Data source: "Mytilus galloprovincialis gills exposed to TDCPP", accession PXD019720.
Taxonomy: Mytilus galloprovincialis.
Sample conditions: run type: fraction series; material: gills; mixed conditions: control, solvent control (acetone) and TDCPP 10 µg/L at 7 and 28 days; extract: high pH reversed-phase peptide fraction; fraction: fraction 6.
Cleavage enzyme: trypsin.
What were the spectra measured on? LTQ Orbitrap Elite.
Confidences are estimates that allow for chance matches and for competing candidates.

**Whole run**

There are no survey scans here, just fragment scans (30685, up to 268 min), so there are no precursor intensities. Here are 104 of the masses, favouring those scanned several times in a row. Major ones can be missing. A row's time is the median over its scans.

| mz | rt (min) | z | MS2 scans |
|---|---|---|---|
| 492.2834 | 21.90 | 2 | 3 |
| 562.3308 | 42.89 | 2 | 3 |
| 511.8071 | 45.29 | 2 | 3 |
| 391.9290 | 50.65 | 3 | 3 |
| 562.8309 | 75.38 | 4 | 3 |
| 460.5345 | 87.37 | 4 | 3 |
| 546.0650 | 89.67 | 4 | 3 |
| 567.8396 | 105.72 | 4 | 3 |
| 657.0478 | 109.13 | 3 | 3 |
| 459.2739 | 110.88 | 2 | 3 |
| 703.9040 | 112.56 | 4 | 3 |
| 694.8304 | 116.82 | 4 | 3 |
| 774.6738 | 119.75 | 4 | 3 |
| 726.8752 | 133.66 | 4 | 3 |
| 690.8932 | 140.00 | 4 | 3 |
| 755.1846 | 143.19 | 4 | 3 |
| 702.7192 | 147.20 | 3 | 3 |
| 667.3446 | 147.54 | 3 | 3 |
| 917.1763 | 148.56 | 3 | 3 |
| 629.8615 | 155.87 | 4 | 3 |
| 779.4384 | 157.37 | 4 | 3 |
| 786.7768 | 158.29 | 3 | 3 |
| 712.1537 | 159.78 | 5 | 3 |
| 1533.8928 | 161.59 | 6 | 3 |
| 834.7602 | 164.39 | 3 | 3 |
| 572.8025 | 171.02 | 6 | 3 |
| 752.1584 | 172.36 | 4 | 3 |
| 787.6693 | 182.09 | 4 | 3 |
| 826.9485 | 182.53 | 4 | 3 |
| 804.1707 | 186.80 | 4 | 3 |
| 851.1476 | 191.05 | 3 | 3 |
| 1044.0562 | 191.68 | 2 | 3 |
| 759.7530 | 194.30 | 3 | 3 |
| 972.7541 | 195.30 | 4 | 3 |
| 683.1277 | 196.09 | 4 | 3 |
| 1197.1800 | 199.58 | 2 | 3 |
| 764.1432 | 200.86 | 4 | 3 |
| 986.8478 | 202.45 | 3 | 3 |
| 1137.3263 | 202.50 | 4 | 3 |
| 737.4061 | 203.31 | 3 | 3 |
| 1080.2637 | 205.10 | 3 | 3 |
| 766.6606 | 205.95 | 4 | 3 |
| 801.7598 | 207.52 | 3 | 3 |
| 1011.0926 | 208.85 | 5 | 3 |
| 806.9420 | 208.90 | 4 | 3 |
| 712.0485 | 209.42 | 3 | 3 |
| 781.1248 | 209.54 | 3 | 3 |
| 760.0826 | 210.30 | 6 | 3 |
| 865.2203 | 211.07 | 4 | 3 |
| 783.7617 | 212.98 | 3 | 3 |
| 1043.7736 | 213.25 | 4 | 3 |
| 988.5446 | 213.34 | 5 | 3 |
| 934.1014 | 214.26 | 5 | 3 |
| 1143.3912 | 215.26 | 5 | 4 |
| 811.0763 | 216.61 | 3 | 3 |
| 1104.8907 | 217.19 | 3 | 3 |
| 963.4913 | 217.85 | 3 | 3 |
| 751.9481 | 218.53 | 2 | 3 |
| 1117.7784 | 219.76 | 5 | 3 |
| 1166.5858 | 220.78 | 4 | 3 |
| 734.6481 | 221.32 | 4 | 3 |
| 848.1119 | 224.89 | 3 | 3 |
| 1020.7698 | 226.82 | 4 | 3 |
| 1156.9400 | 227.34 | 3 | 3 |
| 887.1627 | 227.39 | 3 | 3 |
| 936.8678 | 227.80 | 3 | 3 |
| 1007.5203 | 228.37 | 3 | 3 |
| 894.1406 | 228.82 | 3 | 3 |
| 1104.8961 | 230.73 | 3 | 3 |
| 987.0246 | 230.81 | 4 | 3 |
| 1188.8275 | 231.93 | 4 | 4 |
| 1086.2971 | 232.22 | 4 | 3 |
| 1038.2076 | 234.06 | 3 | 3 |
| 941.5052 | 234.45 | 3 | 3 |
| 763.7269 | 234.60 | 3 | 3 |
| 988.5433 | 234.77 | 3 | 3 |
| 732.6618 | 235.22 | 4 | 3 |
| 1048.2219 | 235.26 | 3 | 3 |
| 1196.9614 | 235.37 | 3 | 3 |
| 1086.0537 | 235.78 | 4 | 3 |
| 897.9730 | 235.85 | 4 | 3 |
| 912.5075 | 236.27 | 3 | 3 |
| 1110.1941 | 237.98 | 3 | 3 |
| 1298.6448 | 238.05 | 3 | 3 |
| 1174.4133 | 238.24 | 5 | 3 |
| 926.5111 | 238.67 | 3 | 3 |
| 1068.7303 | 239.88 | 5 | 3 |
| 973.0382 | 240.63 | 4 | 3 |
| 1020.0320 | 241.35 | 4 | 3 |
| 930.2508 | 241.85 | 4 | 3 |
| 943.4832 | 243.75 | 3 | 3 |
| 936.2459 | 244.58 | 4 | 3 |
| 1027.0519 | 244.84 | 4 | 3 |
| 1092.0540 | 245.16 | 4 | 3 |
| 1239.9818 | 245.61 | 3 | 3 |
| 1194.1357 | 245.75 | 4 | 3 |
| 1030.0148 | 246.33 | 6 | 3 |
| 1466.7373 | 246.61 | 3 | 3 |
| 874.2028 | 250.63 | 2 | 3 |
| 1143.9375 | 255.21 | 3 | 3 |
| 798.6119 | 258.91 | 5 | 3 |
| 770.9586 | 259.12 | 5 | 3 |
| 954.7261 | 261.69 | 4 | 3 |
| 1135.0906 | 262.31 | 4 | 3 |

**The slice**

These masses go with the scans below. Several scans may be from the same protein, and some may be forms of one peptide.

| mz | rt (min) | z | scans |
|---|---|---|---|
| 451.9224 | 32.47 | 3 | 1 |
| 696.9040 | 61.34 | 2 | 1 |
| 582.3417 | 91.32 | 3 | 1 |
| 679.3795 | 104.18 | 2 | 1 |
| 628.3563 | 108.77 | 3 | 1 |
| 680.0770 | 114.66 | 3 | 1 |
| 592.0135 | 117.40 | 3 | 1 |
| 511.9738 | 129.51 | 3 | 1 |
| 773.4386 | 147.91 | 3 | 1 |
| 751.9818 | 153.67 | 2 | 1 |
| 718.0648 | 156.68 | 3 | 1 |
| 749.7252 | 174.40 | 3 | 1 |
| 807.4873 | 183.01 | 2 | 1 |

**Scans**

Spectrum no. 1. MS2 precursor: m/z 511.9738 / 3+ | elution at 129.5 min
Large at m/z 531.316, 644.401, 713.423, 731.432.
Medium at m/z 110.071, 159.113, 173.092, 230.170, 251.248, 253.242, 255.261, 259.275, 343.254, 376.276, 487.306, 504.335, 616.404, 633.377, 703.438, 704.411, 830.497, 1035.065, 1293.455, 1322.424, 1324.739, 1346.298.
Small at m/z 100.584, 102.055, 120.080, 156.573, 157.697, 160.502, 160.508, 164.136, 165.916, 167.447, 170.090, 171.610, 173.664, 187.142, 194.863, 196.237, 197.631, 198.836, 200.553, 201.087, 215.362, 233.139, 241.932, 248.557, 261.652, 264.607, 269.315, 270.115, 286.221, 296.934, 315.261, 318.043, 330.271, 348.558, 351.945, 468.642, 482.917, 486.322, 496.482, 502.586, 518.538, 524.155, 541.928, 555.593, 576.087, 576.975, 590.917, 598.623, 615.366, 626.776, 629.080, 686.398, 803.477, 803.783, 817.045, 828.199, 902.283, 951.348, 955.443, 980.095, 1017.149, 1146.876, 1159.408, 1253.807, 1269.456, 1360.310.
Putative IDs:
  [TMT6plex]-LMGISVAEQK[TMT6plex] - 0.99
From: Uncharacterized protein (MGAL_10B033650, A0A8B6G177)
Peak annotations:
y1	376.276
y2	504.335
y3	633.377
y4	704.411
y5	803.477
b1	343.254
b3	531.316
b4	644.401
b5	731.432
b6	830.497
y2-H2O	486.322
y2-NH3	487.306
y3-H2O	615.366
y4-H2O	686.398
b5-H2O	713.423
a1	315.261
a4	616.404
a5	703.438
AE-CO internal	173.092
AE internal	201.087
E immonium	102.055
tag ion	230.170

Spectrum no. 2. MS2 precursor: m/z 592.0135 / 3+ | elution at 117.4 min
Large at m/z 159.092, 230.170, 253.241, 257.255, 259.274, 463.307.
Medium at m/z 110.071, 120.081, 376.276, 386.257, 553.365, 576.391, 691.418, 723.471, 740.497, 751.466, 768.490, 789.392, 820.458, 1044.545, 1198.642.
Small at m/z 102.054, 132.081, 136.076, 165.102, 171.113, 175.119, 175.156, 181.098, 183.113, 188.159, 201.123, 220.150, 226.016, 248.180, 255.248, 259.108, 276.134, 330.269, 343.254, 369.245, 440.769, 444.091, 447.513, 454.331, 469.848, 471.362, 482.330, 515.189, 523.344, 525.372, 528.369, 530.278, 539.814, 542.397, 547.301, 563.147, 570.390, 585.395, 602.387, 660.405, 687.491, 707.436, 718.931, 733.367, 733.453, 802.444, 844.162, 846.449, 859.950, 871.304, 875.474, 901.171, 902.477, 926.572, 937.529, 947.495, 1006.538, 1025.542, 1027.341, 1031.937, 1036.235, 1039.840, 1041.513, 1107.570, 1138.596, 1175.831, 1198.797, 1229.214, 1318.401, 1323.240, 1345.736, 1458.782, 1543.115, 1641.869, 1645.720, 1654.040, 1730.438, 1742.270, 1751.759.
Putative IDs:
  [TMT6plex]-RLAPTWEDLSK[TMT6plex] - 0.99
From: Thioredoxin domain-containing protein 5 (MGAL_10B041593, A0A8B6BT38)
Peak annotations:
y1	376.276
y2	463.307
y3	576.391
y4	691.418
y5	820.458
y6	1006.538
b3	570.390
b5	768.490
b8	1198.642
y5-H2O	802.444
b2-NH3	482.330
b3-NH3	553.365
b5-NH3	751.466
a2	471.362
a3	542.397
a5	740.497
E immonium	102.054
W immonium	159.092
tag ion	230.170

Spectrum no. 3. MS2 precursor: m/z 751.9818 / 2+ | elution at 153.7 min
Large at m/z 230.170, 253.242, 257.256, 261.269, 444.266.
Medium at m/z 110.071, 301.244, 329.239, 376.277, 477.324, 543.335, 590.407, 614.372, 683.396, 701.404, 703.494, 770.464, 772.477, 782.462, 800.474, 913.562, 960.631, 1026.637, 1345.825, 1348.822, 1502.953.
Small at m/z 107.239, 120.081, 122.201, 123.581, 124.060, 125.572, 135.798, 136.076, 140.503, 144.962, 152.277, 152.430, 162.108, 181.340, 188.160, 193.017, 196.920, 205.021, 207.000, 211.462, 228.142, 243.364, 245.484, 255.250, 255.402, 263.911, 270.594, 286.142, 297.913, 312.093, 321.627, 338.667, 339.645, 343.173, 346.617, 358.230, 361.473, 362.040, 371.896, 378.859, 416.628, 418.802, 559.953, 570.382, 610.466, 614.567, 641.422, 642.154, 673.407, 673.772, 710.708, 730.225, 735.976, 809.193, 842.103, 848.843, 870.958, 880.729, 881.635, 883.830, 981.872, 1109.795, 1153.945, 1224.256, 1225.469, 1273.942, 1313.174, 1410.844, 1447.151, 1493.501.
Putative IDs:
  [TMT6plex]-VDVASVIITK[TMT6plex] - 0.99
From: Signal recognition particle 54 kDa protein (MGAL_10B023457, A0A8B6HS16)
Peak annotations:
y1	376.277
y2	477.324
y3	590.407
y4	703.494
y7	960.631
b1	329.239
b2	444.266
b3	543.335
b4	614.372
b5	701.404
b6	800.474
b7	913.562
b8	1026.637
b5-H2O	683.396
b6-H2O	782.462
a1	301.244
a5	673.407
a6	772.477
precursor	1502.953
DVA internal	286.142
tag ion	230.170

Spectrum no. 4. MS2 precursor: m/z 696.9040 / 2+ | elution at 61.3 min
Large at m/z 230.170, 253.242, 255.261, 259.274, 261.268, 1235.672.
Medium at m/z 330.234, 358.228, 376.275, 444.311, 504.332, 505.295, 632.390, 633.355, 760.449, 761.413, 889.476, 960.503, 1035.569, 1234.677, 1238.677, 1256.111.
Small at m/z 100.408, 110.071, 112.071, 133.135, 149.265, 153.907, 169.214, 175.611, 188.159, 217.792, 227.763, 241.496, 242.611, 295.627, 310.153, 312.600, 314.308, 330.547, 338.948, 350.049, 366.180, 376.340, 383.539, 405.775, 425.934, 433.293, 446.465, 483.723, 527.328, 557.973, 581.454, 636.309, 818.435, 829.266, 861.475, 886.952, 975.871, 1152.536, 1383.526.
Putative IDs:
  [TMT6plex]-QFQQGAAGK[TMT6plex] - 0.99
From: Signal recognition particle 54 kDa protein (MGAL_10B023457, A0A8B6HS16)
Peak annotations:
y1	376.275
y2	433.293
y3	504.332
y5	632.390
y6	760.449
y8	1035.569
b1	358.228
b2	505.295
b3	633.355
b4	761.413
b5	818.435
b6	889.476
b7	960.503
a1	330.234
a6	861.475
tag ion	230.170

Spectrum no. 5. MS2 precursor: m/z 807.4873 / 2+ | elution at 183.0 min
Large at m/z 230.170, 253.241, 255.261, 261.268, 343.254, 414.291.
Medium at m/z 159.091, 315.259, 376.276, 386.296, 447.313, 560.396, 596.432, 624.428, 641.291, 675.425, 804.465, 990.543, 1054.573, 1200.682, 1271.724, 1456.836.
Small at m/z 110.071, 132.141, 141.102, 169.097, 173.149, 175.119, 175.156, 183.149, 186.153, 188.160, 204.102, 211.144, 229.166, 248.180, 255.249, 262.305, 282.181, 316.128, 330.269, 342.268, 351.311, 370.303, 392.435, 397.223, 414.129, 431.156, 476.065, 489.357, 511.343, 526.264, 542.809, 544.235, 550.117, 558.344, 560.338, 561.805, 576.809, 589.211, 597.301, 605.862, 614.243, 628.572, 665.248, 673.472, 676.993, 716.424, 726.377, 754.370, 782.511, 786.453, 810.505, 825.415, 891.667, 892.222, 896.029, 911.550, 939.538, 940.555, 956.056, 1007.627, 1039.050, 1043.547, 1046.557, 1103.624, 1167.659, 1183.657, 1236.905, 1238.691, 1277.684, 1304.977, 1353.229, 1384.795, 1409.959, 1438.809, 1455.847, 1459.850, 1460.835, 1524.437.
Putative IDs:
  [TMT6plex]-LAPIWEDLAK[TMT6plex] - 0.99
From: Thioredoxin domain-containing protein 5 (MGAL_10B041593, A0A8B6BT38)
Peak annotations:
y1	376.276
y2	447.313
y3	560.396
y4	675.425
y5	804.465
y6	990.543
y7	1103.624
y8	1200.682
y9	1271.724
b1	343.254
b2	414.291
b3	511.343
b4	624.428
b5	810.505
b7	1054.573
b8	1167.659
b9	1238.691
y5-H2O	786.453
y8-NH3	1183.657
a1	315.259
a2	386.296
a4	596.432
a5	782.511
AP-CO internal	141.102
AP internal	169.097
PI-CO internal	183.149
PI internal	211.144
API internal	282.181
WE internal	316.128
PIW internal	397.223
WED internal	431.156
PIWE internal	526.264
IWED internal	544.235
PIWED internal	641.291
W immonium	159.091
tag ion	230.170

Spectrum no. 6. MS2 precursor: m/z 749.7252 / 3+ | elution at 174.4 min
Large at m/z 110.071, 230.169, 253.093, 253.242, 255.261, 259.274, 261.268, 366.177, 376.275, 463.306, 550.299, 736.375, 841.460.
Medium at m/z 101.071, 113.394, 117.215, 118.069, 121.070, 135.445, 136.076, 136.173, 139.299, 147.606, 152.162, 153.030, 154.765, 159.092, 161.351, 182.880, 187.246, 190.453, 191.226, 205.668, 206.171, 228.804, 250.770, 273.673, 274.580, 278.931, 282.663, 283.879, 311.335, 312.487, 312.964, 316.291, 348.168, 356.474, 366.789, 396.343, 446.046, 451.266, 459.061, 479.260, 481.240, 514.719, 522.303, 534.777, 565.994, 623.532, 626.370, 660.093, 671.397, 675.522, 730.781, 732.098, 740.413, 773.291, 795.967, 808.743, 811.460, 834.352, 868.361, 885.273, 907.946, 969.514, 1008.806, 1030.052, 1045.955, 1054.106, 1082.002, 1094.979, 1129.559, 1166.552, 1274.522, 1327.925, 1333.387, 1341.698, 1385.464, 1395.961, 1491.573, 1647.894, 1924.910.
Putative IDs:
  HDILAWLNDSIQTNYSK[TMT6plex] - 0.99
From: Microtubule-associated protein RP/EB family member 1 (MGAL_10B003077, A0A8B6D1I6)
Peak annotations:
y1	376.275
y2	463.306
y3	626.370
y4	740.413
y5	841.460
y6	969.514
b2	253.093
b3	366.177
b4	479.260
b5	550.299
b6	736.375
b3-H2O	348.168
a4	451.266
a5	522.303
Q immonium	101.071
H immonium	110.071
Y immonium	136.076
W immonium	159.092
tag ion	230.169

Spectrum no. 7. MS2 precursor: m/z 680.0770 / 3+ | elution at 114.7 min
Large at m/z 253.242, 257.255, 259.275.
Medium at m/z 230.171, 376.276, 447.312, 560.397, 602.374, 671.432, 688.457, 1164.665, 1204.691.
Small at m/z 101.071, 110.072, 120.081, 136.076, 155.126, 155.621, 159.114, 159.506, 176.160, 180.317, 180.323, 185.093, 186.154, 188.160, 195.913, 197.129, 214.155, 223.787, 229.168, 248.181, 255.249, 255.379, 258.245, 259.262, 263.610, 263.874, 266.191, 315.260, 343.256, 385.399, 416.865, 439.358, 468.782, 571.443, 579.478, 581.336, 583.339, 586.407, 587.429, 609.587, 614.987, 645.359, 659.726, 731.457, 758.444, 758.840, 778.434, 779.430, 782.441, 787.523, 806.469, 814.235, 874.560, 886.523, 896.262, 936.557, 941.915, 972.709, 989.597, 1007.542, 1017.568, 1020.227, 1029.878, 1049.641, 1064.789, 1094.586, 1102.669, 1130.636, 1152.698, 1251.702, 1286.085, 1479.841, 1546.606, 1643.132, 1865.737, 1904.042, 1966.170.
Putative IDs:
  [TMT6plex]-K[TMT6plex]YADIDSVQIAK[TMT6plex] - 0.99
From: a variant or close relative of Thioredoxin domain-containing protein 5 (MGAL_10B041593, A0A8B6BT38)
Peak annotations:
y1	376.276
y2	447.312
y3	560.397
y4	688.457
y5	787.523
y6	874.560
y8	1102.669
b1	587.429
b4	936.557
b4^2	468.782
b5	1049.641
b6	1164.665
b7	1251.702
y4-NH3	671.432
Q immonium	101.071
Y immonium	136.076
tag ion	230.171

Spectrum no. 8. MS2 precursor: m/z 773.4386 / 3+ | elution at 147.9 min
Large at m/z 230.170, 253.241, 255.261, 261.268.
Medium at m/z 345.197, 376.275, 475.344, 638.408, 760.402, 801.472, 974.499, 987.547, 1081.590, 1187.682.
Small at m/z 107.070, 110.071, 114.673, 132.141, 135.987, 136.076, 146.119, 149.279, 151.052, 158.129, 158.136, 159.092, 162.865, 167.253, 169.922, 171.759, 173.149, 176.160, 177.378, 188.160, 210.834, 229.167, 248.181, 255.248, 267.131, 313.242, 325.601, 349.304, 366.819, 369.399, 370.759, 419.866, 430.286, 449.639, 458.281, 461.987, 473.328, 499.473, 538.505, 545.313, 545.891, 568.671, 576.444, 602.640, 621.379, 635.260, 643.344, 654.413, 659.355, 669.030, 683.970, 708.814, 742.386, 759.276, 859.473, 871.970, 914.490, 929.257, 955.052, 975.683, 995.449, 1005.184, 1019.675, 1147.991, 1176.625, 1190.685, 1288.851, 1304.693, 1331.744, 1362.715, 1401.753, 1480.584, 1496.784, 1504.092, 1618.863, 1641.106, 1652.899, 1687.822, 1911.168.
Putative IDs:
  [TMT6plex]-DISNTVDK[TMT6plex]WYYVK[TMT6plex] - 0.99
From: Inorganic pyrophosphatase (MGAL_10B029702, A0A8B6HD25)
Peak annotations:
y1	376.275
y2	475.344
y3	638.408
y4	801.472
y5	987.547
b1	345.197
b2	458.281
b3	545.313
b4	659.355
b5	760.402
b6	859.473
b7	974.499
b8	1331.744
y3-NH3	621.379
b5-H2O	742.386
a2	430.286
Y immonium	136.076
W immonium	159.092
tag ion	230.170

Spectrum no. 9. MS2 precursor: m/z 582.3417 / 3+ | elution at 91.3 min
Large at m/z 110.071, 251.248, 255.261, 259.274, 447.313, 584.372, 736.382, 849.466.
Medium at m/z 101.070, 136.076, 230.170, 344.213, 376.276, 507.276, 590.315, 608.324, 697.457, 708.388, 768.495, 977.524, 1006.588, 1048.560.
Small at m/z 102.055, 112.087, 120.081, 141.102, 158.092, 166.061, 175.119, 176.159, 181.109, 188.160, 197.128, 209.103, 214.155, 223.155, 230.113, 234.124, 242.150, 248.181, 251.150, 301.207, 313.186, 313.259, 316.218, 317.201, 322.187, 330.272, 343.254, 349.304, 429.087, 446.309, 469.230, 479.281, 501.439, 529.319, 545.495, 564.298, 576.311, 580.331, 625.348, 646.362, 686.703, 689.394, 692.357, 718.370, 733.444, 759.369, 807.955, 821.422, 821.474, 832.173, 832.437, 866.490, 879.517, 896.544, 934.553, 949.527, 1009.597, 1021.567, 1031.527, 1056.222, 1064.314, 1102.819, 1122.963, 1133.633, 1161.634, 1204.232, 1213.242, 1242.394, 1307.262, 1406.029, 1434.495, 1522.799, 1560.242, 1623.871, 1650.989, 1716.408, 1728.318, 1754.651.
Putative IDs:
  [TMT6plex]-NYTQLQALHAK[TMT6plex] - 0.99
From: Glutathione peroxidase (I6SBG2)
Peak annotations:
y1	376.276
y2	447.313
y3	584.372
y4	697.457
y5	768.495
y6	896.544
b1	344.213
b2	507.276
b3	608.324
b4	736.382
b5	849.466
b6	977.524
b7	1048.560
y6-NH3	879.517
b3-H2O	590.315
b4-H2O	718.370
b5-NH3	832.437
b7-NH3	1031.527
a1	316.218
a2	479.281
a3	580.331
a4	708.388
a5	821.474
a6	949.527
HA-CO internal	181.109
HA internal	209.103
QL-CO internal	214.155
LH-CO internal	223.155
TQ internal	230.113
QL internal	242.150
LH internal	251.150
LQA internal	313.186
ALH internal	322.187
Q immonium	101.070
H immonium	110.071
Y immonium	136.076
tag ion	230.170

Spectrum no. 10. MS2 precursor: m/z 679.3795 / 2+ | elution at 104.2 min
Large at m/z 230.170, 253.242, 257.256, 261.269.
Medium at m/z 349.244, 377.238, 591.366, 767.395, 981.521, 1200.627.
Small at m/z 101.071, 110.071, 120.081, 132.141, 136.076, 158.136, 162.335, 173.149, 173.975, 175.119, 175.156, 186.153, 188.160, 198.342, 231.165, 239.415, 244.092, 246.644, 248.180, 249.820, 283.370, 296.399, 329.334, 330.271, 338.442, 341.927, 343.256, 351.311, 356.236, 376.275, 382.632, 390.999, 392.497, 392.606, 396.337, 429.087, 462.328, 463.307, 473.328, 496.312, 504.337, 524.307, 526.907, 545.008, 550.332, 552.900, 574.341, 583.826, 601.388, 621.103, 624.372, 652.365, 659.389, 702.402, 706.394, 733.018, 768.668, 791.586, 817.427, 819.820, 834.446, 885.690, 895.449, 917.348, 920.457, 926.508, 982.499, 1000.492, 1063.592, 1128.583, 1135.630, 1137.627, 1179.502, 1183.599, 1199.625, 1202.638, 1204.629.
Putative IDs:
  [TMT6plex]-FFQDQSK[TMT6plex] - 0.99
From: TNF receptor-associated protein 1 (MGAL_10B034574, A0A8B6D8J9)
Peak annotations:
y1	376.275
y2	463.307
y3	591.366
y4	706.394
y5	834.446
y6	981.521
b1	377.238
b2	524.307
b3	652.365
b4	767.395
b5	895.449
y3-NH3	574.341
y5-NH3	817.427
a1	349.244
a2	496.312
a3	624.372
Q immonium	101.071
F immonium	120.081
tag ion	230.170

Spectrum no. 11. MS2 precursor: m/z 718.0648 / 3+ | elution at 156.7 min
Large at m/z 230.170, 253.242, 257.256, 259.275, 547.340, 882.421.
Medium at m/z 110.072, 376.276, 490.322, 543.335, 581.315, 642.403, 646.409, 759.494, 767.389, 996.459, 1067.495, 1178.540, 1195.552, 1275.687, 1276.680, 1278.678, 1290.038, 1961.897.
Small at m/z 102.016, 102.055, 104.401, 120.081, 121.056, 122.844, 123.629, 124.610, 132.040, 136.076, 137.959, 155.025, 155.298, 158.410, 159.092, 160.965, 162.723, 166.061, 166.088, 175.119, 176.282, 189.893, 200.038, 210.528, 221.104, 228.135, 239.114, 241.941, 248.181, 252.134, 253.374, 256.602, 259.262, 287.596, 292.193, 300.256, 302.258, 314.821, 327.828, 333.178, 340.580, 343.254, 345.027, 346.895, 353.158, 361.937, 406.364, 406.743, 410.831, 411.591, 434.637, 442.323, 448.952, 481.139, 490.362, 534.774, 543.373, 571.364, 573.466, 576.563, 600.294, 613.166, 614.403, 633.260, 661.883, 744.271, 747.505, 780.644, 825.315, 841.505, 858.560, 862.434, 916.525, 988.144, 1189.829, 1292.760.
Putative IDs:
  [TMT6plex]-TYSWDNAQVVLVGNK[TMT6plex] - 0.99
From: Ras-related protein Rab-3C (MGAL_10B039024, A0A8B6FZN1)
Peak annotations:
y1	376.276
y2	490.322
y3	547.340
y4	646.409
y5	759.494
y6	858.560
b3	581.315
b4	767.389
b5	882.421
b6	996.459
b7	1067.495
b8	1195.552
b8-NH3	1178.540
Y immonium	136.076
W immonium	159.092
tag ion	230.170

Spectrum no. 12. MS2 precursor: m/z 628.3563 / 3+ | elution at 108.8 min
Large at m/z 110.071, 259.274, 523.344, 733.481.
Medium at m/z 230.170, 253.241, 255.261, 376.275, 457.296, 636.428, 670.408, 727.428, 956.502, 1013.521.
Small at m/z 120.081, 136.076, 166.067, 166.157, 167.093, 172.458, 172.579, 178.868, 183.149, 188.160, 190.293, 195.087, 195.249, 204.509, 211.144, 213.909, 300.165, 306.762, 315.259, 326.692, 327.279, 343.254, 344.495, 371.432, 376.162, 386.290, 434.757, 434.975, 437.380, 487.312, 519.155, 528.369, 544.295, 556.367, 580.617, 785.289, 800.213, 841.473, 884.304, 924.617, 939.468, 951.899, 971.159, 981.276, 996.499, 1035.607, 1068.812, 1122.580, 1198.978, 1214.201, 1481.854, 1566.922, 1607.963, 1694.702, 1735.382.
Putative IDs:
  [TMT6plex]-INVNGNDGHPLFK[TMT6plex] - 0.99
From: Glutathione peroxidase (I6SBG2)
Peak annotations:
y1	376.275
y2	523.344
y3	636.428
y4	733.481
b1	343.254
b2	457.296
b3	556.367
b4	670.408
b5	727.428
b6	841.473
b7	956.502
b8	1013.521
b7-NH3	939.468
b8-NH3	996.499
a1	315.259
a3	528.369
GH-CO internal	167.093
PL-CO internal	183.149
GH internal	195.087
PL internal	211.144
H immonium	110.071
F immonium	120.081
tag ion	230.170

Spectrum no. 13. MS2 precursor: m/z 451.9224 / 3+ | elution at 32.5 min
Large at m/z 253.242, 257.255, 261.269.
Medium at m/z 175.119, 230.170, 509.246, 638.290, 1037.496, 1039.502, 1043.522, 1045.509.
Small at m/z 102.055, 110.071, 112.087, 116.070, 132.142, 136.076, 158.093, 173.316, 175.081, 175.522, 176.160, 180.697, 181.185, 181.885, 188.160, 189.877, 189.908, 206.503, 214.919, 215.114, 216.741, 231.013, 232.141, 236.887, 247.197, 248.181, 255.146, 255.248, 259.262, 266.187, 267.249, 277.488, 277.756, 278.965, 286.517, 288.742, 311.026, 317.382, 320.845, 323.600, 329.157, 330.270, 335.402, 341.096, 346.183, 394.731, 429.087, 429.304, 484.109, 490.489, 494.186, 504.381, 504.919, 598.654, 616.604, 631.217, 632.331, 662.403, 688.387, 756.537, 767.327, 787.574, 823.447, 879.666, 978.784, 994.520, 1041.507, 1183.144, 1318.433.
Putative IDs:
  [TMT6plex]-K[TMT6plex]EEYGGGR - 0.90
From: Thioredoxin domain-containing protein 5 (MGAL_10B041593, A0A8B6BT38)
Peak annotations:
y1	175.119
y2	232.141
y4	346.183
y5	509.246
y6	638.290
y7	767.327
y1-NH3	158.093
y2-NH3	215.114
y4-NH3	329.157
E immonium	102.055
R-NH3 immonium	112.087
Y immonium	136.076
tag ion	230.170

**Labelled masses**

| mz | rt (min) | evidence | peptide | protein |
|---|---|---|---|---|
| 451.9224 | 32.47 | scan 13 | [TMT6plex]-K[TMT6plex]EEYGGGR | Thioredoxin domain-containing protein 5 (A0A8B6BT38) |
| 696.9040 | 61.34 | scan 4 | [TMT6plex]-QFQQGAAGK[TMT6plex] | Signal recognition particle 54 kDa protein (A0A8B6HS16) |
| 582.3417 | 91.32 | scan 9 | [TMT6plex]-NYTQLQALHAK[TMT6plex] | Glutathione peroxidase (I6SBG2) |
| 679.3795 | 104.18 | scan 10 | [TMT6plex]-FFQDQSK[TMT6plex] | TNF receptor-associated protein 1 (A0A8B6D8J9) |
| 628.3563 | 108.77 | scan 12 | [TMT6plex]-INVNGNDGHPLFK[TMT6plex] | Glutathione peroxidase (I6SBG2) |
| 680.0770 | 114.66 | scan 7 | [TMT6plex]-K[TMT6plex]YADIDSVQIAK[TMT6plex] | a variant or close relative of Thioredoxin domain-containing protein 5 (A0A8B6BT38) |
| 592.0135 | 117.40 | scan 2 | [TMT6plex]-RLAPTWEDLSK[TMT6plex] | Thioredoxin domain-containing protein 5 (A0A8B6BT38) |
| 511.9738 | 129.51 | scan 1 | [TMT6plex]-LMGISVAEQK[TMT6plex] | Uncharacterized protein (A0A8B6G177) |
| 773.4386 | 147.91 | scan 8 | [TMT6plex]-DISNTVDK[TMT6plex]WYYVK[TMT6plex] | Inorganic pyrophosphatase (A0A8B6HD25) |
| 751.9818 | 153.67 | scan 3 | [TMT6plex]-VDVASVIITK[TMT6plex] | Signal recognition particle 54 kDa protein (A0A8B6HS16) |
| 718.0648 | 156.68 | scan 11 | [TMT6plex]-TYSWDNAQVVLVGNK[TMT6plex] | Ras-related protein Rab-3C (A0A8B6FZN1) |
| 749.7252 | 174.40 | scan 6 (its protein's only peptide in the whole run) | HDILAWLNDSIQTNYSK[TMT6plex] | Microtubule-associated protein RP/EB family member 1 (A0A8B6D1I6) (rests on one peptide) |
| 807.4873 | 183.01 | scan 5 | [TMT6plex]-LAPIWEDLAK[TMT6plex] | Thioredoxin domain-containing protein 5 (A0A8B6BT38) |

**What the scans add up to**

- Scans 2, 5, 7 and 13: 4 peptides of Thioredoxin domain-containing protein 5 (MGAL_10B041593, A0A8B6BT38) or of its close relatives.
- Scans 3 and 4: 2 peptides of Signal recognition particle 54 kDa protein (MGAL_10B023457, A0A8B6HS16). These scans cover residues 240-249 and 486-494 of its 502 residues.
- Scans 9 and 12: 2 peptides of Glutathione peroxidase (I6SBG2). These scans cover residues 52-62 and 108-120 of its 170 residues.